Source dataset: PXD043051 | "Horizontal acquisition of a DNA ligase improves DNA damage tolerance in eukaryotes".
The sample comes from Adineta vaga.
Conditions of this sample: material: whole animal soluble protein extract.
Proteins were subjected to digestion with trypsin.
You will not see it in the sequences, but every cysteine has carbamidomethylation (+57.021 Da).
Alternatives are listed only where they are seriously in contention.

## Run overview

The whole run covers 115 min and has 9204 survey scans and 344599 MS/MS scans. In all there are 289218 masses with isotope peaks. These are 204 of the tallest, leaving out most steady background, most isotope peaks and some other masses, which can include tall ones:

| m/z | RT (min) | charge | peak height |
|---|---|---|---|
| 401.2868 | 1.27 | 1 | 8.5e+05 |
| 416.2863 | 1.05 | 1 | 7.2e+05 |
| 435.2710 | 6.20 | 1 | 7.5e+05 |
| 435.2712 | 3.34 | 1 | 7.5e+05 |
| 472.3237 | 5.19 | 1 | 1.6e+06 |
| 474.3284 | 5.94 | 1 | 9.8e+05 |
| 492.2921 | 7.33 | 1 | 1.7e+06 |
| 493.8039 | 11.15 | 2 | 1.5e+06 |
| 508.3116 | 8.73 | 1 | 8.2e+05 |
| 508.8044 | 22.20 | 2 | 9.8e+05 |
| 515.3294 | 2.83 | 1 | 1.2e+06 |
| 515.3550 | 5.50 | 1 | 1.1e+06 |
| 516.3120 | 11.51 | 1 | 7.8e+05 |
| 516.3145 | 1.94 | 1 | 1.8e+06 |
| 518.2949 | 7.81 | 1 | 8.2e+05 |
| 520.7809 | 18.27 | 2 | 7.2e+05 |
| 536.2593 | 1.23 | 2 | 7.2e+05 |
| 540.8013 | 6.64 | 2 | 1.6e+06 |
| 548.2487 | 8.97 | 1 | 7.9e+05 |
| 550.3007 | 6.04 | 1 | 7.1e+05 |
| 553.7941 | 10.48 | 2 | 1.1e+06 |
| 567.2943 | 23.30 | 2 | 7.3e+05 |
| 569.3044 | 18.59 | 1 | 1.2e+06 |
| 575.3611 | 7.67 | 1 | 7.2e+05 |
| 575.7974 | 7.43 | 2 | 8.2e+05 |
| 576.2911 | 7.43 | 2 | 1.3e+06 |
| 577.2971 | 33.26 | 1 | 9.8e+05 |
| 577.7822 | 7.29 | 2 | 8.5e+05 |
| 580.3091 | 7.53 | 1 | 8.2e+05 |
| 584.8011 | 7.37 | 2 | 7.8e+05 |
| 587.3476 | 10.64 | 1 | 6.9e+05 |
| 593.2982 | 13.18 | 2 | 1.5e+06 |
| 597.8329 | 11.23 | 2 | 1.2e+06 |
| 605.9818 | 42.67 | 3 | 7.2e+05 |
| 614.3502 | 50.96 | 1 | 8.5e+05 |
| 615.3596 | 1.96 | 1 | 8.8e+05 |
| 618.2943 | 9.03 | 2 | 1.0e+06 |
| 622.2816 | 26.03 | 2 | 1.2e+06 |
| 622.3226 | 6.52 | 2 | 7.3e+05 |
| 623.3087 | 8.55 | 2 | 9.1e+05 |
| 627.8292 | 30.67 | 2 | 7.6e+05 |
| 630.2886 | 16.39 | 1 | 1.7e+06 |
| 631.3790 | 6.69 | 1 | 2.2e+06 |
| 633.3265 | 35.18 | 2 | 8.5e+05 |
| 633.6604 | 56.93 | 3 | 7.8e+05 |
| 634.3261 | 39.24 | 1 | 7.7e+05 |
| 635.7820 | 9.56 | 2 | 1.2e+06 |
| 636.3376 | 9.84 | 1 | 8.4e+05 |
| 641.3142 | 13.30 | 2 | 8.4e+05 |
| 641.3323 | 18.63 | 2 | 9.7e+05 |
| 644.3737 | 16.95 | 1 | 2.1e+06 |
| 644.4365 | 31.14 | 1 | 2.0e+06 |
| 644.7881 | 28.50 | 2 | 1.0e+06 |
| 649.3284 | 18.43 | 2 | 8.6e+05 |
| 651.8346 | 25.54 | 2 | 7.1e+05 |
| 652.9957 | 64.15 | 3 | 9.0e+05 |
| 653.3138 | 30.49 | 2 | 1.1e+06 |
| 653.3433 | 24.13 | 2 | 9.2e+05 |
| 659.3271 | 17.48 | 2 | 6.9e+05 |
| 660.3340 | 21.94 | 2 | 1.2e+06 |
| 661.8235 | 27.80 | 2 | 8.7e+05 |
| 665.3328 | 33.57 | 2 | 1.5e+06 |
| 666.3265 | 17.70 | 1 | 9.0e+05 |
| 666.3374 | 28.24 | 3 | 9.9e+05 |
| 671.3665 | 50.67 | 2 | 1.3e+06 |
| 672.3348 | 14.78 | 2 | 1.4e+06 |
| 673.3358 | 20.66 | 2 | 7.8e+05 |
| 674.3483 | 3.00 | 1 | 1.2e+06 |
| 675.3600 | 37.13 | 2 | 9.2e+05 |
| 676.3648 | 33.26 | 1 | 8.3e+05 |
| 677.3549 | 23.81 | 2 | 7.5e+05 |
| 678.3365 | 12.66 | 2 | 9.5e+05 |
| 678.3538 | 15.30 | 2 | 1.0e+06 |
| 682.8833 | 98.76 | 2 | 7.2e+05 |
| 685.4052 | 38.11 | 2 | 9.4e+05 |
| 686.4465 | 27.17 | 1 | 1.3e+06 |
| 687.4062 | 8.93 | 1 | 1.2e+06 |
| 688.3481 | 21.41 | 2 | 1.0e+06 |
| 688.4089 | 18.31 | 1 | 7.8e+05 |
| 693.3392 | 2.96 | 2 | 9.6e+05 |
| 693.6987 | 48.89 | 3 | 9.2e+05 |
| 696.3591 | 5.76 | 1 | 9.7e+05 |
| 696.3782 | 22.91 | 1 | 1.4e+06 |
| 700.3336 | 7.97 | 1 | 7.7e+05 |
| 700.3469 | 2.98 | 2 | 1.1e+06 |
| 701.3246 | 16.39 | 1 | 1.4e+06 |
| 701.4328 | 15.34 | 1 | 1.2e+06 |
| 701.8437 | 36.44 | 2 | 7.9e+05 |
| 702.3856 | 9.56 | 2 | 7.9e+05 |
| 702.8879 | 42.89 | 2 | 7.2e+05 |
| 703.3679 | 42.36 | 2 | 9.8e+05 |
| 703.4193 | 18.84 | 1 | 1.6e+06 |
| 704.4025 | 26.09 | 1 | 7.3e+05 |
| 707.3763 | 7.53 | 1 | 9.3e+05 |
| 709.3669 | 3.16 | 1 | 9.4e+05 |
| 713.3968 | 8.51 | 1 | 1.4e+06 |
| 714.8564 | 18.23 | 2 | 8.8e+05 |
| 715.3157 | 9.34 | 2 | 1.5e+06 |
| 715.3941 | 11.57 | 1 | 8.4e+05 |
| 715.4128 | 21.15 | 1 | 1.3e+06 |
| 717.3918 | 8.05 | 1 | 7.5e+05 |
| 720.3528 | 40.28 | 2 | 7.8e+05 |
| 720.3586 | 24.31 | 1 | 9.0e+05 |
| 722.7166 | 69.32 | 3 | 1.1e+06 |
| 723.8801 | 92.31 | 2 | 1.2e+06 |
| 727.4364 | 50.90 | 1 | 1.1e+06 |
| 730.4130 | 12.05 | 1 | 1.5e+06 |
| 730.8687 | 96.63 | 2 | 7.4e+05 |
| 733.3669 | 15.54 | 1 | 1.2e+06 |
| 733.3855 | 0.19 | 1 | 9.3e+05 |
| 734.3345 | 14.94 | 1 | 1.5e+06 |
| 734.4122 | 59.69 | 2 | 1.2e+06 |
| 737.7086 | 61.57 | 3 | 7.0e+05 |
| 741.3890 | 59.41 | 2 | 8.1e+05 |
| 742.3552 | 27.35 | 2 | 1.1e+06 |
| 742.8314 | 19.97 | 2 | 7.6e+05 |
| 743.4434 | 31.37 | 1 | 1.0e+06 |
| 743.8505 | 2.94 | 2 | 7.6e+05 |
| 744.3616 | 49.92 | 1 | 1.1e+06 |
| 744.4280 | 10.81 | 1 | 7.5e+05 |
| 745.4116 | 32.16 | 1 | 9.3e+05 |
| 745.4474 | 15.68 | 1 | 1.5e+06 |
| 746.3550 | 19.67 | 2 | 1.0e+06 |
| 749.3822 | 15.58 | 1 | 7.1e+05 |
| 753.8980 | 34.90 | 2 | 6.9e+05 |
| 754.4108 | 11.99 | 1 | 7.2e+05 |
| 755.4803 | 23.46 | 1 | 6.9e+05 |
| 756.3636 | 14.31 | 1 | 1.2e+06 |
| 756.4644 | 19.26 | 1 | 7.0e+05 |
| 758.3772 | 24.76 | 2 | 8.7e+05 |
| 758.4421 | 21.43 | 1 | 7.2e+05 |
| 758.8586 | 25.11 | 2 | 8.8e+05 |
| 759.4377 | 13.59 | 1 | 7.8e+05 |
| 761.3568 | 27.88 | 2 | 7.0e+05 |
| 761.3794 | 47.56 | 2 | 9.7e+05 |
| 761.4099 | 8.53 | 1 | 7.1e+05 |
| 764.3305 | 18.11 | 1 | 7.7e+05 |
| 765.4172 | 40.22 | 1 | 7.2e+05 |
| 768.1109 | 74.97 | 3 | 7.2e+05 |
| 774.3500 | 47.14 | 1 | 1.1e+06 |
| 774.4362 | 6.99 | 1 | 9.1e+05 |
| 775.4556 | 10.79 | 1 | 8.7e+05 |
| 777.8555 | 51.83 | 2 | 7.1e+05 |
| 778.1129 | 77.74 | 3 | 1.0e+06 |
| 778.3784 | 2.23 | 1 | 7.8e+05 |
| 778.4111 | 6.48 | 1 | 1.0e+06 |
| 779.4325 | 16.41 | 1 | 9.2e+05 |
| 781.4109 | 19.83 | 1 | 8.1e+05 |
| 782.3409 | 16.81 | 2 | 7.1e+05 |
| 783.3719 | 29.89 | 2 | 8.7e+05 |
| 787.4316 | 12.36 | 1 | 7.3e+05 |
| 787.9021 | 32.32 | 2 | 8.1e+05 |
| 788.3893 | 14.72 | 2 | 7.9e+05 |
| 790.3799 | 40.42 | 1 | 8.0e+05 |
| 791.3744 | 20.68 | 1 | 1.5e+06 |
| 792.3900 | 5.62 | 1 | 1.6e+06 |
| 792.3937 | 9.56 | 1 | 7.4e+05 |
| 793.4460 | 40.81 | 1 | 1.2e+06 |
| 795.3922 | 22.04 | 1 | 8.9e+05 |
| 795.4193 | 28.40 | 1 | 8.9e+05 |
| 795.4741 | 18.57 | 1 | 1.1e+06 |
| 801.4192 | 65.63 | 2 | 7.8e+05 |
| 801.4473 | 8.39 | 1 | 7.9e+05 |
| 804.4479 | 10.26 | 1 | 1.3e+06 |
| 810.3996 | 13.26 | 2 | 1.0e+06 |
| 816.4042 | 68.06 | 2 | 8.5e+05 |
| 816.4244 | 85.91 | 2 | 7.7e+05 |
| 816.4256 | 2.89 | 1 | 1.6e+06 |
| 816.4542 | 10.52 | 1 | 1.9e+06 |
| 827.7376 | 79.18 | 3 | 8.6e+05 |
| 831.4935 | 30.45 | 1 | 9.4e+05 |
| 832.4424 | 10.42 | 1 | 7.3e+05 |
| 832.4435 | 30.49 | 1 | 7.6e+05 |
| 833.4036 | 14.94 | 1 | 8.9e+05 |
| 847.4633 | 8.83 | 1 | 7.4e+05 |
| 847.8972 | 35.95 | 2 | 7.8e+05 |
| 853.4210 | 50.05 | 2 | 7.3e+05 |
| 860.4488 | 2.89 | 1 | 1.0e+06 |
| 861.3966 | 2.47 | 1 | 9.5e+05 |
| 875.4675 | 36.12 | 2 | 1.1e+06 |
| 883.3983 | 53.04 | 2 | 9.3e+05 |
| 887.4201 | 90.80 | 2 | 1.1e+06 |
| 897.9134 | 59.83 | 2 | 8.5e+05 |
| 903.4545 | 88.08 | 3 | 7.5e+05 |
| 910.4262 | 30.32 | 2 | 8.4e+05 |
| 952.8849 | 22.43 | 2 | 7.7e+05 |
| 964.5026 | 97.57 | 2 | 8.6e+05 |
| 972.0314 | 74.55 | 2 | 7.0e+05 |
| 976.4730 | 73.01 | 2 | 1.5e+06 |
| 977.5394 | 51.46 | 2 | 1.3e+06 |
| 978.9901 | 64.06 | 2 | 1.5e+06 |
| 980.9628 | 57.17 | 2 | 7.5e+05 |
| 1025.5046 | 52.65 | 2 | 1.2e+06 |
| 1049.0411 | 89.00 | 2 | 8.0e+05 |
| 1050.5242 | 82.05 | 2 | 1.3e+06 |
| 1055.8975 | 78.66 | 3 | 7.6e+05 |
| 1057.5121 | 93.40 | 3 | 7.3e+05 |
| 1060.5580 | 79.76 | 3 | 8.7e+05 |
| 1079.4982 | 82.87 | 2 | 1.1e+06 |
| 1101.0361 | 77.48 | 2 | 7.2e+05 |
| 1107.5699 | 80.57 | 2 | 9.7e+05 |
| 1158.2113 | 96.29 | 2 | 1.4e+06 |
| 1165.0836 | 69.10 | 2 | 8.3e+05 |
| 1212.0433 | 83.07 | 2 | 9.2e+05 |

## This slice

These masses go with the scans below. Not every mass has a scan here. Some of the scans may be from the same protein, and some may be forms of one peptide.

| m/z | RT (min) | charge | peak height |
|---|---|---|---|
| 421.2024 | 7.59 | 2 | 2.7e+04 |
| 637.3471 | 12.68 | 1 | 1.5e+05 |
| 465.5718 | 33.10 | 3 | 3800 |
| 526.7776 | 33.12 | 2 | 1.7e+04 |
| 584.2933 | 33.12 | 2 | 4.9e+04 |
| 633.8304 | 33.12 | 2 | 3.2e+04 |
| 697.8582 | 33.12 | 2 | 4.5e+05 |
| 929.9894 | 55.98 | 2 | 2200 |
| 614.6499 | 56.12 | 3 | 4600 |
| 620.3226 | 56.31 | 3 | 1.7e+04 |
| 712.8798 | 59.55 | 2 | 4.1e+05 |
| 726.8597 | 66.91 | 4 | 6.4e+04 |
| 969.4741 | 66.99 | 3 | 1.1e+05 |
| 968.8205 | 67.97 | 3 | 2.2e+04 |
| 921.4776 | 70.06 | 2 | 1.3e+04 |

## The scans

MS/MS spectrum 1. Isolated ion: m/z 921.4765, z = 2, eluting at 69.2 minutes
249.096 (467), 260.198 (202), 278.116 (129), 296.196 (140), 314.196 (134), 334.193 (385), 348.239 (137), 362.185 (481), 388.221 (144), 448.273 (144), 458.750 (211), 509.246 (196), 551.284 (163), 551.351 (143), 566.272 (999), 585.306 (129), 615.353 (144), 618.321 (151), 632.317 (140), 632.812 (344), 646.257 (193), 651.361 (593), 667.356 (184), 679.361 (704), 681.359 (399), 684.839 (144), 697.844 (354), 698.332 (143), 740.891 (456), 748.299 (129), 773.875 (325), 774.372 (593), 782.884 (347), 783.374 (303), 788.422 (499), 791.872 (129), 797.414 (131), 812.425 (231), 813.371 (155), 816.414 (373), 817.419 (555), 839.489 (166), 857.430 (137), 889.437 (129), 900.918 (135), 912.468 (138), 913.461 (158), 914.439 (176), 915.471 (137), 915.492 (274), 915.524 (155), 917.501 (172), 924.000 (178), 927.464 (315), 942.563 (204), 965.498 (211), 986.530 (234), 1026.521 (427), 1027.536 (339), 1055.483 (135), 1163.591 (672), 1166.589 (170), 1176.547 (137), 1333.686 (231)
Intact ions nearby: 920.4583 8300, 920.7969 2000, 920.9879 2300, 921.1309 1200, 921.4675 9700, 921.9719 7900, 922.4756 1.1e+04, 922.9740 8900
Leading candidate: (pyro)-QHIFGLHVANYMTSLK
Posterior probability: 99%
From: Large ribosomal subunit protein uL18 (EDS130_LOCUS17670, A0A814KU53, Adineta ricciae)
Assigned peaks: 566.272 b5, 679.361 b6, 1163.591 y10, 651.361 a6, 788.422 y14-H2O²⁺, 362.185 b3, 249.096 b2, 740.891 y13²⁺, 1026.521 y9, 334.193 a3, 816.414 b7, 697.844 b12²⁺, 782.884 b14-H2O²⁺, 927.464 y8, 783.374 b14-NH3²⁺, 915.492 b8, 986.530 b9, 1333.686 y12, 260.198 y2, 509.246 b4, 667.356 y12²⁺, 448.273 y4, 632.317 b11²⁺, 912.468 prec-H2O²⁺, 857.430 y15-NH3²⁺, 797.414 y14²⁺, 278.116 int(NY), 791.872 b14²⁺

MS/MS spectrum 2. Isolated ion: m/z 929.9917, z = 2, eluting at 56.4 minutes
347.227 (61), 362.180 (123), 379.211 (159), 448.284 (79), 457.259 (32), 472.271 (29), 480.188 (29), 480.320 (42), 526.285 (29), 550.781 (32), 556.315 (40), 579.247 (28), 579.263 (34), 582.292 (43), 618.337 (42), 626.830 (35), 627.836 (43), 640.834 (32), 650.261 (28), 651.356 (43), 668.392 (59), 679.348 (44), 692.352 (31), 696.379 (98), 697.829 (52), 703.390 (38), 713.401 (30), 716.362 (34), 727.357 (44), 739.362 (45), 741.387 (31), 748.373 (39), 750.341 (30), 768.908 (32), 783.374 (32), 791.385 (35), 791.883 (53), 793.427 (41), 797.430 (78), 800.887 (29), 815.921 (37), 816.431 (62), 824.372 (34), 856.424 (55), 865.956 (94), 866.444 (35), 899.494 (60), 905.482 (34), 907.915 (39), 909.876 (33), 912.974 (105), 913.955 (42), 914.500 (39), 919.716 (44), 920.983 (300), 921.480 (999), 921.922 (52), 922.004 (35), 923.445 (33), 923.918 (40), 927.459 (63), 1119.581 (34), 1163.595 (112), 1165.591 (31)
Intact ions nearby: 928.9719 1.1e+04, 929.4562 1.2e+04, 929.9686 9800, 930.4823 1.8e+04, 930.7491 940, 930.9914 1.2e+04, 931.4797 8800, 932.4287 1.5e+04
Against scan 1, the neutral mass is about 17.03 Da heavier. The peaks in common include scan 1's y4, y8, y10 and y14²⁺. Shifted by that mass, divided by the ion's charge: that scan's b3 to 379.211, b4 to 526.285, b6 to 696.379, b11²⁺ to 640.834.
Leading candidate: QHIFGLHVANYMTSLK
Posterior probability: 99%
From: Large ribosomal subunit protein uL18 (EDS130_LOCUS17670, A0A814KU53, Adineta ricciae)
Assigned peaks: 921.480 prec-NH3²⁺, 920.983 prec-H2O²⁺, 379.211 b3, 362.180 b3-NH3, 1163.595 y10, 696.379 b6, 865.956 y15²⁺, 448.284 y4, 797.430 y14²⁺, 927.459 y8, 816.431 b7-NH3, 347.227 y3, 668.392 a6, 856.424 y7, 791.883 b14-NH3²⁺, 697.829 b12-NH3²⁺, 679.348 b6-NH3, 582.292 y10²⁺, 748.373 b13-NH3²⁺, 914.500 b8-H2O, 791.385 b14-H2O²⁺, 550.781 b10-NH3²⁺, 640.834 b11²⁺, 526.285 b4

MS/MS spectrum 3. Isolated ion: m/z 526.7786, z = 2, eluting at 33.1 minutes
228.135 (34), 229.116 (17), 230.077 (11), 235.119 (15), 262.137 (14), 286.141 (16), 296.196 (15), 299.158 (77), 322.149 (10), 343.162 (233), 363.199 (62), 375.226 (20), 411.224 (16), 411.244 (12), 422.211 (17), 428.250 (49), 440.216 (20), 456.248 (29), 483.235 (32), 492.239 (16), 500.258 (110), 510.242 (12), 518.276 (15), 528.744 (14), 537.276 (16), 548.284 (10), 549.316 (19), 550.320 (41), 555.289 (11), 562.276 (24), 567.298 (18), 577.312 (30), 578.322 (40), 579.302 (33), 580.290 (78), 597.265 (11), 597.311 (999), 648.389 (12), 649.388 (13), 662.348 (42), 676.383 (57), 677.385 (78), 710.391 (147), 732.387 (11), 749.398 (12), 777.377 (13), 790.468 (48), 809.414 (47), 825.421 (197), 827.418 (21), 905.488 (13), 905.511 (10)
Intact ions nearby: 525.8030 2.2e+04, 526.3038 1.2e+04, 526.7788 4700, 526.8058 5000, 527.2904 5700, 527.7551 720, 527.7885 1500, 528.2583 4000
Leading candidate: GGLDIPHSTR
Posterior probability: 99%
From: Large ribosomal subunit protein uL18 (EDS130_LOCUS17670, A0A814KU53, Adineta ricciae)
Assigned peaks: 597.311 y5, 343.162 b4, 825.421 y7, 710.391 y6, 500.258 y4, 580.290 y5-NH3, 299.158 y5²⁺, 363.199 y3, 428.250 a5, 228.135 b3, 579.302 y5-H2O, 483.235 y4-NH3, 456.248 b5, 229.116 int(LD), 286.141 int(GLD), 235.119 int(PH), 322.149 int(PHS)

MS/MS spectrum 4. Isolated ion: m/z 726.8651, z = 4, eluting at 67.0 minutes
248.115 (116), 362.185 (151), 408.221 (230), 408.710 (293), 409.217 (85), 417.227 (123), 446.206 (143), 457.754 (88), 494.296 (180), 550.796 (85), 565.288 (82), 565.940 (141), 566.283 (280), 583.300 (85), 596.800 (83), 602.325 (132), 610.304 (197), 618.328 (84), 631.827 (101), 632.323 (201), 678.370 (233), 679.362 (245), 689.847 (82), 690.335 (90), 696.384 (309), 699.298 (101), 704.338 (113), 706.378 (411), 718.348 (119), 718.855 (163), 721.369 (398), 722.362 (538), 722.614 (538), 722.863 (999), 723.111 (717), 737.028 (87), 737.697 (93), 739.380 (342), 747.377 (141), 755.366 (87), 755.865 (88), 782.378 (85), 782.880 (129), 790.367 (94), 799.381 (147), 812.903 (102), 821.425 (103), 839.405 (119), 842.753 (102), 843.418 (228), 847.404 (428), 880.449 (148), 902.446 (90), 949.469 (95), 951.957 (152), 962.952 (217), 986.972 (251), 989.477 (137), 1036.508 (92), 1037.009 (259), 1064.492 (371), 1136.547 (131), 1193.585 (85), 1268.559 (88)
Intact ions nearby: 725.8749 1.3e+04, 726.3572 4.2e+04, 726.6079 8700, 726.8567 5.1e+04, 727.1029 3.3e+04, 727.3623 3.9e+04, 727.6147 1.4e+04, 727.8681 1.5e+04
Leading candidate: QHIFGLHVANYMTSLKE(me)ENPD(me)AYAK
Posterior probability: 15%
Other candidates: QHIFGLHVANYMTSLKEE(me)NPD(me)AYAK - 15%; QHIFGLHVANYMTSLKE(me)E(me)NPDAYAK - 10%
The doubt is over which residue is modified.
From: Large ribosomal subunit protein uL18 (EDS130_LOCUS17670, A0A814KU53, Adineta ricciae), if the peptide is right
Assigned peaks (top candidate): 722.863 prec-NH3⁴⁺ M+1, 723.111 prec-NH3⁴⁺ M+2, 722.362 prec-H2O⁴⁺, 722.614 prec-NH3⁴⁺, 1064.492 y9, 696.384 b6, 408.710 b7-NH3²⁺, 566.283 b5-NH3, 986.972 y17²⁺, 679.362 b6-NH3, 678.370 b6-H2O, 408.221 b7-H2O²⁺, 632.323 b11-NH3²⁺, 362.185 b3-NH3, 880.449 y23³⁺, 747.377 y13²⁺, 417.227 b7²⁺, 248.115 b2-H2O, 812.903 y14²⁺, 842.753 y22³⁺, 631.827 b11-H2O²⁺, 1036.508 y18²⁺, 457.754 b8-H2O²⁺, 737.028 y19³⁺, 583.300 b5, 596.800 y10²⁺, 565.288 b5-H2O

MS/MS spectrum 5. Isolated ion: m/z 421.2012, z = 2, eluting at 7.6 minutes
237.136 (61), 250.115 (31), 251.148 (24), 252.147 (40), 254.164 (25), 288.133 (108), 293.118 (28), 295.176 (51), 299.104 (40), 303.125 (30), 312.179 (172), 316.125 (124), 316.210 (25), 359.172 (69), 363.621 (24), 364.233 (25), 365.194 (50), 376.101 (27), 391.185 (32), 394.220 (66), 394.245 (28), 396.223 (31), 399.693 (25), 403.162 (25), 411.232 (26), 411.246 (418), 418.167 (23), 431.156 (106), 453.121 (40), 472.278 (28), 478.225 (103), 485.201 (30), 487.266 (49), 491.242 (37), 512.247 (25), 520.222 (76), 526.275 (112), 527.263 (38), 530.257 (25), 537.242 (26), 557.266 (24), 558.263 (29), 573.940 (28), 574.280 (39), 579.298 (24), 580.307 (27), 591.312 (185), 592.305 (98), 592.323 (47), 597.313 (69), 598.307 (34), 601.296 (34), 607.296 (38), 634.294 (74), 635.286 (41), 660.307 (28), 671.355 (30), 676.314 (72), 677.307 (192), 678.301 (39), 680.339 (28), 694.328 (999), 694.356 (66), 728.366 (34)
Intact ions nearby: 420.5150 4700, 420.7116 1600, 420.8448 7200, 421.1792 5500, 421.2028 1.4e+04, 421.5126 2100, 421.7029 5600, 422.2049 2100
Leading candidate: FD(-h2o)ADVHR
Posterior probability: 90%
From: Large ribosomal subunit protein uL18 (EDS130_LOCUS17670, A0A814KU53, Adineta ricciae)
Assigned peaks: 694.328 y6, 411.246 y3, 677.307 y6-NH3, 312.179 y2, 316.125 b3, 526.275 y4, 288.133 a3, 431.156 b4, 676.314 y6-H2O, 597.313 y5, 394.220 y3-NH3, 237.136 int(VH), 403.162 a4, 579.298 y5-H2O

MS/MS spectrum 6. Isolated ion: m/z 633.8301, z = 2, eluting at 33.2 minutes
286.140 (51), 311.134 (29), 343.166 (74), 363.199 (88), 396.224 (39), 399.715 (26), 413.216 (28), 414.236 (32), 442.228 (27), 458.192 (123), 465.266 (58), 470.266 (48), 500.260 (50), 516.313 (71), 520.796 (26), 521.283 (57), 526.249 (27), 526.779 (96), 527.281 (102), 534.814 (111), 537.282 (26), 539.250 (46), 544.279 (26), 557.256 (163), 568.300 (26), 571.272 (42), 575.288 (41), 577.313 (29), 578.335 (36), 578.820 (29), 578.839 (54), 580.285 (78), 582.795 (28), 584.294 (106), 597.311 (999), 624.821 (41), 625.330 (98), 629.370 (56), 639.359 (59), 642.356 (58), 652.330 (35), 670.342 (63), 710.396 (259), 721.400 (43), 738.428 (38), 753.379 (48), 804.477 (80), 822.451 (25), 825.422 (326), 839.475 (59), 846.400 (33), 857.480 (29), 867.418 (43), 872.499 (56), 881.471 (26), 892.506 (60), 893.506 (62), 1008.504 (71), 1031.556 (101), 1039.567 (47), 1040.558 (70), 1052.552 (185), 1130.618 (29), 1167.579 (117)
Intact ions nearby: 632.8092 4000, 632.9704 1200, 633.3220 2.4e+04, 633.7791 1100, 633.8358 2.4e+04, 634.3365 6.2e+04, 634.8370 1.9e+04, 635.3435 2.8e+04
Compared with scan 3, this peptide measures about 214.10 Da heavier. The two peak together, so the shorter may have broken off the longer in the ion source. The peaks in common include that scan's y3, y4, y5, y6 and y7. Shifted by that mass: that scan's b3 to 442.228 (b5 here), b4 to 557.256 (b6 here), b5 to 670.342 (b7 here).
Leading candidate: VDGGLDIPHSTR
Posterior probability: 99%
From: Large ribosomal subunit protein uL18 (EDS130_LOCUS17670, A0A814KU53, Adineta ricciae)
Assigned peaks: 597.311 y5, 825.422 y7, 710.396 y6, 1052.552 y10, 557.256 b6, 1167.579 y11, 584.294 y11²⁺, 527.281 y10²⁺ M+1, 526.779 y10²⁺, 363.199 y3, 580.285 y5-NH3, 670.342 b7, 286.140 int(GLD), 500.260 y4, 539.250 b6-H2O, 575.288 y11-H2O²⁺, 624.821 prec-H2O²⁺, 652.330 b7-H2O, 414.236 a5, 311.134 b4-H2O, 413.216 y7²⁺, 442.228 b5

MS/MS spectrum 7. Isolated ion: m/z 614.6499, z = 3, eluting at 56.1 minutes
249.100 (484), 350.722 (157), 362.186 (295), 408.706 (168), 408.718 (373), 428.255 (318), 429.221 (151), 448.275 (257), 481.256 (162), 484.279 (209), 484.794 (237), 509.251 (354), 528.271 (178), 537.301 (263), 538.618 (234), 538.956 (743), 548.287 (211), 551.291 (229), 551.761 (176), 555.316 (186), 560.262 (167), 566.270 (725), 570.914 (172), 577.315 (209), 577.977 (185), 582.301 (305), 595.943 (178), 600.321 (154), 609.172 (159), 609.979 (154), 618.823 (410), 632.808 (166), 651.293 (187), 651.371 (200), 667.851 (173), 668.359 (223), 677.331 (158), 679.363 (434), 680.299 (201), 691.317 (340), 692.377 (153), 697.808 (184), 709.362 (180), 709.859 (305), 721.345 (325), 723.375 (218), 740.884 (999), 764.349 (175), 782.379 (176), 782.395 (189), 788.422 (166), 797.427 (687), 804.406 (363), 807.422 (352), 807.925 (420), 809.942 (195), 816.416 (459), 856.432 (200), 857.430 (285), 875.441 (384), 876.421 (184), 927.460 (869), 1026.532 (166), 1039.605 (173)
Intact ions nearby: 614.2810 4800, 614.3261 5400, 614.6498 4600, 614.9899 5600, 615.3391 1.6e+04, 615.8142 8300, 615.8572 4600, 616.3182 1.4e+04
Same neutral mass as scan 1, in a different charge state, but 13 min earlier. The peaks in common include that scan's b5, b6, b7, y4, y8, y9, y13²⁺ and y14²⁺.
Leading candidate: (pyro)-QHIFGLHVANYMTSLK
Posterior probability: 99%
From: Large ribosomal subunit protein uL18 (EDS130_LOCUS17670, A0A814KU53, Adineta ricciae)
Assigned peaks: 740.884 y13²⁺, 927.460 y8, 566.270 b5, 797.427 y14²⁺, 249.100 b2, 816.416 b7, 679.363 b6, 509.251 b4, 582.301 y10²⁺, 362.186 b3, 857.430 y15-NH3²⁺, 448.275 y4, 856.432 y7, 408.706 b7²⁺, 788.422 y14-H2O²⁺, 1026.532 y9, 481.256 a4

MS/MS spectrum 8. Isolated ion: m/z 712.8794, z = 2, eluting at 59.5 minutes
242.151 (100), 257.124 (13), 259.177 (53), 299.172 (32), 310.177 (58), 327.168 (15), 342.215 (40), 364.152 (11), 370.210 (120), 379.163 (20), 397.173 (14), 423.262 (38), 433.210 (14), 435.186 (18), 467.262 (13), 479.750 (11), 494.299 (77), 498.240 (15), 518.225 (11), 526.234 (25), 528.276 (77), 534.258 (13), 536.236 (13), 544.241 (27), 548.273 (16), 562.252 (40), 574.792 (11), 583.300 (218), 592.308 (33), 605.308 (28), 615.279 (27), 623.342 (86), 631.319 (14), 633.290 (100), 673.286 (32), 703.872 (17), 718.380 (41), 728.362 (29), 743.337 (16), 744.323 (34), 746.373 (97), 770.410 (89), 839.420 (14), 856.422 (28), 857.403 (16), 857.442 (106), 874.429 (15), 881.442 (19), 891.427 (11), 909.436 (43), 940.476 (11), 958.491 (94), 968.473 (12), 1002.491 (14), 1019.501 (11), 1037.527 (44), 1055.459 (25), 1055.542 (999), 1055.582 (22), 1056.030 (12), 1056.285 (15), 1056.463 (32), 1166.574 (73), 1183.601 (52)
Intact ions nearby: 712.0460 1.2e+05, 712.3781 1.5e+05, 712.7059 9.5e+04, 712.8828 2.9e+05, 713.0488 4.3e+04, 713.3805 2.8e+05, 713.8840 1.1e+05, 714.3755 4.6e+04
Leading candidate: unidentified

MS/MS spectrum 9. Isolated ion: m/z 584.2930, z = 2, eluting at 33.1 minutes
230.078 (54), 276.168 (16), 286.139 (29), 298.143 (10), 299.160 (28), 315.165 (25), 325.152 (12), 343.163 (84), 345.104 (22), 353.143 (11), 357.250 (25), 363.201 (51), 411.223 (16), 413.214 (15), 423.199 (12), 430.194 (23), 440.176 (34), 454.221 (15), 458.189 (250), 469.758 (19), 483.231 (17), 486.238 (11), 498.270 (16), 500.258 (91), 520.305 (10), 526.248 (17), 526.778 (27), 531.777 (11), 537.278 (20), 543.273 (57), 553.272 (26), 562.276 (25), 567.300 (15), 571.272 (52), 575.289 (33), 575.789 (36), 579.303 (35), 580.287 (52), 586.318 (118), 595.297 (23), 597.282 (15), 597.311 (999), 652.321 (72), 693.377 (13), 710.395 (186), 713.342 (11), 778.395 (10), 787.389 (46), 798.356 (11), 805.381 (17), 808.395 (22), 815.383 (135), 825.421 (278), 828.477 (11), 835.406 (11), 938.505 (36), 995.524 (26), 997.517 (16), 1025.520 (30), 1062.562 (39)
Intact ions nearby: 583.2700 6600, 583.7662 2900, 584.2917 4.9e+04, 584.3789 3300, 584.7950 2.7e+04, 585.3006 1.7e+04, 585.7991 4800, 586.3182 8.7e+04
Relative to scan 6, this peptide measures about 99.07 Da lighter. The two peak together, so the shorter may have broken off the longer in the ion source. The peaks in common include that scan's y3, y4, y5, y6, y7, y7²⁺ and y10²⁺. Shifted by that mass: scan 6's b5 to 343.163 (b4 here), b6 to 458.189 (b5 here), b7 to 571.272 (b6 here).
Leading candidate: DGGLDIPHSTR
Posterior probability: 99%
From: Large ribosomal subunit protein uL18 (EDS130_LOCUS17670, A0A814KU53, Adineta ricciae)
Assigned peaks: 597.311 y5, 825.421 y7, 458.189 b5, 710.395 y6, 500.258 y4, 343.163 b4, 230.078 b3, 571.272 b6, 580.287 y5-NH3, 363.201 y3, 575.789 prec-H2O²⁺ M+1, 938.505 y8, 579.303 y5-H2O, 440.176 b5-H2O, 575.289 prec-H2O²⁺, 286.139 int(GLD), 299.160 y5²⁺, 526.778 y10²⁺, 995.524 y9, 315.165 a4, 430.194 a5, 808.395 y7-NH3, 469.758 y8²⁺, 805.381 b8, 483.231 y4-NH3, 498.270 y9²⁺, 276.168 y2, 413.214 y7²⁺, 693.377 y6-NH3, 423.199 int(PHST), 325.152 b4-H2O

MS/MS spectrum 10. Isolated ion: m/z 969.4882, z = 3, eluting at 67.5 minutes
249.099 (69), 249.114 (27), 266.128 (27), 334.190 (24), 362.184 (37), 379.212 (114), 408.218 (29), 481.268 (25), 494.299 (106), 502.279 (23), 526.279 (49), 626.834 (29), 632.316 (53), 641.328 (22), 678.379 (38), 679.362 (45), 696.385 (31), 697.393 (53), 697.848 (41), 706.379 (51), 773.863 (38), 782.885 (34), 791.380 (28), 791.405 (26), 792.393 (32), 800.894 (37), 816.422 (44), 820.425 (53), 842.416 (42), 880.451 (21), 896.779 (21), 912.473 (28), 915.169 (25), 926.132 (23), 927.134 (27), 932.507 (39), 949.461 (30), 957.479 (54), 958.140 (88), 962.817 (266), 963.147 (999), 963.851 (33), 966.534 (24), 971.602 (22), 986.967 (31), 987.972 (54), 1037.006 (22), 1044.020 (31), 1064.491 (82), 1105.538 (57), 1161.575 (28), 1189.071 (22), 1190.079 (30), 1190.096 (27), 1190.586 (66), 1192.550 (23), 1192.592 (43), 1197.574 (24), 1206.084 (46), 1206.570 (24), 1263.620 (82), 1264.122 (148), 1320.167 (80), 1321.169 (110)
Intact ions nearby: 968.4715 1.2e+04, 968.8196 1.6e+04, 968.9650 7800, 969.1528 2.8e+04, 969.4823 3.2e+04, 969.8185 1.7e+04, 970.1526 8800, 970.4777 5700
Leading candidate: unidentified

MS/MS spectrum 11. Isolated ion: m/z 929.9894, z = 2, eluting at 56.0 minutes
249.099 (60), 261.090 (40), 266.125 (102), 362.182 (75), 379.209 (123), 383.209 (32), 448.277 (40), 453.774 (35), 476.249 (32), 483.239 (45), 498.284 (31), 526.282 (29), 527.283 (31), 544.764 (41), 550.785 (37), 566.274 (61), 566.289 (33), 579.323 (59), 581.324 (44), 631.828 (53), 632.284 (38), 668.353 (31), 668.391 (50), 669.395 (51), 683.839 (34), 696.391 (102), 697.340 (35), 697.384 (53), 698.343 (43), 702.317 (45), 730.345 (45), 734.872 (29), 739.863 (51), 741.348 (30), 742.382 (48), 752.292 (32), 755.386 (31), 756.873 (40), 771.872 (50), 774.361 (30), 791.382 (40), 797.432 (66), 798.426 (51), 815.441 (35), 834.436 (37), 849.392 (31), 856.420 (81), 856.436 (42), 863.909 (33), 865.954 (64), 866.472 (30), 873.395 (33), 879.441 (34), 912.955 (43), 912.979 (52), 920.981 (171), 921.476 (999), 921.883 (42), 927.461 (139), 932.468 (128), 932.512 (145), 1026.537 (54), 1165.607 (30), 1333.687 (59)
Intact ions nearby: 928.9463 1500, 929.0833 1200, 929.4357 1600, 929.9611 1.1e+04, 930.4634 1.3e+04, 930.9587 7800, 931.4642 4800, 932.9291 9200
Same precursor as scan 2 and at about the same time. Shared peaks include that scan's b3, b4, b6, y4, y7, y8, y14²⁺ and y15²⁺.
Leading candidate: QHIFGLHVANYMTSLK
Posterior probability: 99%
From: Large ribosomal subunit protein uL18 (EDS130_LOCUS17670, A0A814KU53, Adineta ricciae)
Assigned peaks: 921.476 prec-NH3²⁺, 920.981 prec-H2O²⁺, 932.512 b8, 927.461 y8, 379.209 b3, 696.391 b6, 266.125 b2, 856.420 y7, 362.182 b3-NH3, 797.432 y14²⁺, 865.954 y15²⁺, 566.274 b5-NH3, 249.099 b2-NH3, 579.323 y5, 1333.687 y12, 1026.537 y9, 631.828 b11-H2O²⁺, 668.391 a6, 742.382 y6, 791.382 b14-H2O²⁺, 756.873 b13²⁺, 448.277 y4, 550.785 b10-NH3²⁺, 697.340 b12-H2O²⁺, 815.441 b7-H2O, 498.284 a4, 526.282 b4

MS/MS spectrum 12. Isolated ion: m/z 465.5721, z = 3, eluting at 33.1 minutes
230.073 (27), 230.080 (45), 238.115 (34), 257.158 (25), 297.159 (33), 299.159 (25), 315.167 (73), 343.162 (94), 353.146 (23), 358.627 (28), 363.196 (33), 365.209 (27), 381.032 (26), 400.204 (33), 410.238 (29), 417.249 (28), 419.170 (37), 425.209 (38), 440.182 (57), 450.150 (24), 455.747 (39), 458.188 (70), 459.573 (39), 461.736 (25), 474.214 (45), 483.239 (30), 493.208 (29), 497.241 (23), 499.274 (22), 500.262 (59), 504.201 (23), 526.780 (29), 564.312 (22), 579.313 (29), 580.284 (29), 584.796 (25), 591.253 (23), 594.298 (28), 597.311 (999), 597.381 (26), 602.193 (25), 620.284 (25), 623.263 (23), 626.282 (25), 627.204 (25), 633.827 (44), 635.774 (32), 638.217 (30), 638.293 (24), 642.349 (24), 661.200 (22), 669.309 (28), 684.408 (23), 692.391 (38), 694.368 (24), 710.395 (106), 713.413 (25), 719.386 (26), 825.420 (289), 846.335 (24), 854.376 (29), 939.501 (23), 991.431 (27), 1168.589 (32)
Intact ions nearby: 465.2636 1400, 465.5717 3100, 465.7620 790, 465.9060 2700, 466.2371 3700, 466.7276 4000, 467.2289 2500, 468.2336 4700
Relative to scan 6, this peptide measures about 128.05 Da heavier. The two peak together, so the shorter may have broken off the longer in the ion source. The peaks in common include scan 6's y3, y4, y5, y6, y7 and y10²⁺.
Leading candidate: GAVDGGLDIPHSTR
Posterior probability: 99%
From: Large ribosomal subunit protein uL18 (EDS130_LOCUS17670, A0A814KU53, Adineta ricciae)
Assigned peaks: 597.311 y5, 825.420 y7, 710.395 y6, 343.162 b4, 315.167 a4, 500.262 y4, 633.827 y12²⁺, 459.573 prec-H2O³⁺, 692.391 y6-H2O, 363.196 y3, 526.780 y10²⁺, 580.284 y5-NH3, 299.159 y5²⁺

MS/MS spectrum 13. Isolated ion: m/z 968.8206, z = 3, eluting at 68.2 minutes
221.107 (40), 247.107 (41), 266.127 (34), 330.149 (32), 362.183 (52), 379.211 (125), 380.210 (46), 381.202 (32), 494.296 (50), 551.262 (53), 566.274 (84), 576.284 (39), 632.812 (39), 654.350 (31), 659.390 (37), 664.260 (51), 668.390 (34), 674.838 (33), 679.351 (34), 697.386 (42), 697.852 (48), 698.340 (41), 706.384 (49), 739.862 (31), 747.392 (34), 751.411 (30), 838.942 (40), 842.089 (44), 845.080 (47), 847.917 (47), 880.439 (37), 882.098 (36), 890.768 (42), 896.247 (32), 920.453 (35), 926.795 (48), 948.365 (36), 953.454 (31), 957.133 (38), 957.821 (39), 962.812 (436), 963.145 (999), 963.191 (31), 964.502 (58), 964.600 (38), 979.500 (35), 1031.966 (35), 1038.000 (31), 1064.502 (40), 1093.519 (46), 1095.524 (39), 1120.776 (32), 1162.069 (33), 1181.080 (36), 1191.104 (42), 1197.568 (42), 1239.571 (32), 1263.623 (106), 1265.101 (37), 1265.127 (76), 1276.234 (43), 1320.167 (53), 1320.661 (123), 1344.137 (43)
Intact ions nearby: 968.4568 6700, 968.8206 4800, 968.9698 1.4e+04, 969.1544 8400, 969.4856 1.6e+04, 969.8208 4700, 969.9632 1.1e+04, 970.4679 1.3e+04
Leading candidate: none found

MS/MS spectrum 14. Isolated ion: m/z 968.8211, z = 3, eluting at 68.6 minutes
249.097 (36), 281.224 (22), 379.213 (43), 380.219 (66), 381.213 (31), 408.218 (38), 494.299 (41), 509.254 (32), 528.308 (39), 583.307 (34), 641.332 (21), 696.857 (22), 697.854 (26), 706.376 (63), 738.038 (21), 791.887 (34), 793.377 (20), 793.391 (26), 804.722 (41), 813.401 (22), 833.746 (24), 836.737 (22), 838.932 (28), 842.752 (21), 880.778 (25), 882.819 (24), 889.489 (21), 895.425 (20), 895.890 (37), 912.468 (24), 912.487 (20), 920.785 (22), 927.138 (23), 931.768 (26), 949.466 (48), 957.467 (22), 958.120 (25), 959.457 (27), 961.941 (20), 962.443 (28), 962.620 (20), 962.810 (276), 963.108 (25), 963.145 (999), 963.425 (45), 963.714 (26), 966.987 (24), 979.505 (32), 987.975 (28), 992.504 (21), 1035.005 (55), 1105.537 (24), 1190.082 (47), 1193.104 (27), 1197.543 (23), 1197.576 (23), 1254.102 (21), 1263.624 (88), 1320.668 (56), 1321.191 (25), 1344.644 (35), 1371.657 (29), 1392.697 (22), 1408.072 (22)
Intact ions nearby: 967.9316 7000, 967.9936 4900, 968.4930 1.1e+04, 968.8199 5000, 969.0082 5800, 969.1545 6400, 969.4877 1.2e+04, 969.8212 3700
Leading candidate: QHIFGLHVANYMTSLKE(me)ENPD(me)AYAK
Posterior probability: 15%
Other candidates: QHIFGLHVANYMTSLKE(me)E(me)NPDAYAK - 10%; QHIFGLHVANYMTSLKEE(me)NPD(me)AYAK - 5%
The doubt is over which residue is modified.
From: Large ribosomal subunit protein uL18 (EDS130_LOCUS17670, A0A814KU53, Adineta ricciae), if the peptide is right
Assigned peaks (top candidate): 963.145 prec-NH3³⁺, 962.810 prec-H2O³⁺, 1263.624 y22²⁺, 1190.082 y21²⁺, 379.213 b3, 408.218 b7-H2O²⁺, 249.097 b2-NH3, 791.887 b14-NH3²⁺, 583.307 b5, 509.254 b4-NH3, 381.213 y3, 912.468 b16-NH3²⁺, 1105.537 b19-NH3²⁺, 696.857 y12²⁺, 1392.697 y12, 1254.102 b22-NH3²⁺, 992.504 b17²⁺, 842.752 y22³⁺

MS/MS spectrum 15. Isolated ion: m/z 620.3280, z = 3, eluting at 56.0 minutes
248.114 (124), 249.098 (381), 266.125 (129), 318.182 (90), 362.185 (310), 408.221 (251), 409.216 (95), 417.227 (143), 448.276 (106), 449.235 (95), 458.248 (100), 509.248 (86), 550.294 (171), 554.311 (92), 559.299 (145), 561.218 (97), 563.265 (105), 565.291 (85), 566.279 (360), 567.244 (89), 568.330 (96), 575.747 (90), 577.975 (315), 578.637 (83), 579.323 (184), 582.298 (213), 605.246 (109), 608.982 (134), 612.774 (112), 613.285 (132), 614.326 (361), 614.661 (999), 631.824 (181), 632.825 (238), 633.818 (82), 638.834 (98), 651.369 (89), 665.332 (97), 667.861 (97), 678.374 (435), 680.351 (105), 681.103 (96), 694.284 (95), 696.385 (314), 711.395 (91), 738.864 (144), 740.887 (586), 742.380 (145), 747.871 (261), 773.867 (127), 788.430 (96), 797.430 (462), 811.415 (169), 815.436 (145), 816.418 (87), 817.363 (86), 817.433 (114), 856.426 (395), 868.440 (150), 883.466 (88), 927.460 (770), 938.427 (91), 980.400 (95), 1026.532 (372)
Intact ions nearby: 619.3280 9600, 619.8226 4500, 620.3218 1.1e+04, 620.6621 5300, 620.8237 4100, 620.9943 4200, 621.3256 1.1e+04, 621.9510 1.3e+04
The same neutral mass as scan 11, in a different charge state and at about the same time. Shared peaks include that scan's b6, y4, y5, y6, y7, y8, y9 and y14²⁺.
Leading candidate: QHIFGLHVANYMTSLK
Posterior probability: 99%
From: Large ribosomal subunit protein uL18 (EDS130_LOCUS17670, A0A814KU53, Adineta ricciae)
Assigned peaks: 927.460 y8, 740.887 y13²⁺, 797.430 y14²⁺, 678.374 b6-H2O, 856.426 y7, 249.098 b2-NH3, 1026.532 y9, 614.326 prec-H2O³⁺, 566.279 b5-NH3, 696.385 b6, 362.185 b3-NH3, 747.871 b13-H2O²⁺, 408.221 b7-H2O²⁺, 582.298 y10²⁺, 579.323 y5, 631.824 b11-H2O²⁺, 550.294 b10-H2O²⁺, 559.299 b10²⁺, 742.380 y6, 815.436 b7-H2O, 417.227 b7²⁺, 266.125 b2, 248.114 b2-H2O, 448.276 y4, 458.248 b8-NH3²⁺, 638.834 y11²⁺, 788.430 y14-H2O²⁺, 318.182 int(IFG), 816.418 b7-NH3, 509.248 b4-NH3, 565.291 b5-H2O

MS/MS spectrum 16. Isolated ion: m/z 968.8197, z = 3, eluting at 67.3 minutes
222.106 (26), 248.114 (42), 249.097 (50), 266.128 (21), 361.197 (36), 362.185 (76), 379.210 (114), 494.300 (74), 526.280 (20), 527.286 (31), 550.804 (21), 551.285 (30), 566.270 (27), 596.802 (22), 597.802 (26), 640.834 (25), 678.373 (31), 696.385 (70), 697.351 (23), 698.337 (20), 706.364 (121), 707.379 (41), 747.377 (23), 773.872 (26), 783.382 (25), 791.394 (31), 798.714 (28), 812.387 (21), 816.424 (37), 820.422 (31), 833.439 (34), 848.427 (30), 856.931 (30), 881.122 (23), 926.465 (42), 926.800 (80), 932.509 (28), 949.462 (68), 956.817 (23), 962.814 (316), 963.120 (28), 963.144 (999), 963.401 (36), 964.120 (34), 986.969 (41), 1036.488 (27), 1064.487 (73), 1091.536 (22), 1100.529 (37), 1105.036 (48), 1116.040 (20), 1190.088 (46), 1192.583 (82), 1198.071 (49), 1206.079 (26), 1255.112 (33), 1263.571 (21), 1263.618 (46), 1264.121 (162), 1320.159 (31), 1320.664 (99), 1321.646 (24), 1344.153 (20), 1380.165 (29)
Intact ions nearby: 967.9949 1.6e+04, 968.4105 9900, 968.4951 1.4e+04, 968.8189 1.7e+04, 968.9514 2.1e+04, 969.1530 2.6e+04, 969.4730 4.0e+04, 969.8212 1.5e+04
Leading candidate: no confident match

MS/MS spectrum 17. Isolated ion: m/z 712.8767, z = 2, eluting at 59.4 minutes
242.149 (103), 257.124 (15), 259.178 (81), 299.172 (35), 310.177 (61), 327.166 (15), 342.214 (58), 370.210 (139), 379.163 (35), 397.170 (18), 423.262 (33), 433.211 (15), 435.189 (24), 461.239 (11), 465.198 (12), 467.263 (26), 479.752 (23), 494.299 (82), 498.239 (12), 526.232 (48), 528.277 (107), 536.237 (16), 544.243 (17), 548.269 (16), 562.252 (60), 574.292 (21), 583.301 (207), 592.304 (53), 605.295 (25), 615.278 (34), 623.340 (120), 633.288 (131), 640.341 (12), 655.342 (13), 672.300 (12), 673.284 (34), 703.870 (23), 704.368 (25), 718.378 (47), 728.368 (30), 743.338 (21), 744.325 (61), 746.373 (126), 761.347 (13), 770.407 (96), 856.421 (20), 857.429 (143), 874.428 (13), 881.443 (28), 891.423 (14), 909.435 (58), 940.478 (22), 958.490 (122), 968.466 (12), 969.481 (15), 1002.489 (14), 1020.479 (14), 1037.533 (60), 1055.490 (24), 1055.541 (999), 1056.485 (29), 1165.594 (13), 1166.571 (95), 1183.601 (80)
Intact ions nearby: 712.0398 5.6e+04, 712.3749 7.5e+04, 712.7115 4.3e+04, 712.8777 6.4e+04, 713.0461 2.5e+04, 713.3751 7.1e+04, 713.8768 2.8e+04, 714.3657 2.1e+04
Leading candidate: unidentified

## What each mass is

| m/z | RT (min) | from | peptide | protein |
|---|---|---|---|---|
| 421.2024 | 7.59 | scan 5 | FD(-h2o)ADVHR | Large ribosomal subunit protein uL18 (A0A814KU53) |
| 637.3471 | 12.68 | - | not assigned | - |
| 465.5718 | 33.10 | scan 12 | GAVDGGLDIPHSTR | Large ribosomal subunit protein uL18 (A0A814KU53) |
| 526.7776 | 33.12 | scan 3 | GGLDIPHSTR | Large ribosomal subunit protein uL18 (A0A814KU53) |
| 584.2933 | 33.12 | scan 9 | DGGLDIPHSTR | Large ribosomal subunit protein uL18 (A0A814KU53) |
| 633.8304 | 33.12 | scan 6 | VDGGLDIPHSTR | Large ribosomal subunit protein uL18 (A0A814KU53) |
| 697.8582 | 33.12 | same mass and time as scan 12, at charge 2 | GAVDGGLDIPHSTR | Large ribosomal subunit protein uL18 (A0A814KU53) |
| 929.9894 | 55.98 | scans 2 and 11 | QHIFGLHVANYMTSLK | Large ribosomal subunit protein uL18 (A0A814KU53) |
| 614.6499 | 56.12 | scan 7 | (pyro)-QHIFGLHVANYMTSLK | Large ribosomal subunit protein uL18 (A0A814KU53) |
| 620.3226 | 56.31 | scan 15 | QHIFGLHVANYMTSLK | Large ribosomal subunit protein uL18 (A0A814KU53) |
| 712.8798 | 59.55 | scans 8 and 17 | not assigned | - |
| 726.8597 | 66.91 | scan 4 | QHIFGLHVANYMTSLKE(me)ENPD(me)AYAK (only a guess) | Large ribosomal subunit protein uL18 (A0A814KU53), if the peptide is right |
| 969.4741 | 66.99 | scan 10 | not assigned | - |
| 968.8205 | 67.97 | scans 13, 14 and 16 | QHIFGLHVANYMTSLKE(me)ENPD(me)AYAK (only a guess) | Large ribosomal subunit protein uL18 (A0A814KU53), if the peptide is right |
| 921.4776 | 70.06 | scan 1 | (pyro)-QHIFGLHVANYMTSLK | Large ribosomal subunit protein uL18 (A0A814KU53) |

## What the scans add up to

- Scans 1, 2, 3, 5, 6, 7, 9, 11, 12 and 15: 6 peptides of Large ribosomal subunit protein uL18 (EDS130_LOCUS17670, A0A814KU53, Adineta ricciae). These scans cover residues 165-178 and 190-212 of its 300 residues. Scans 4 and 14 may belong here too.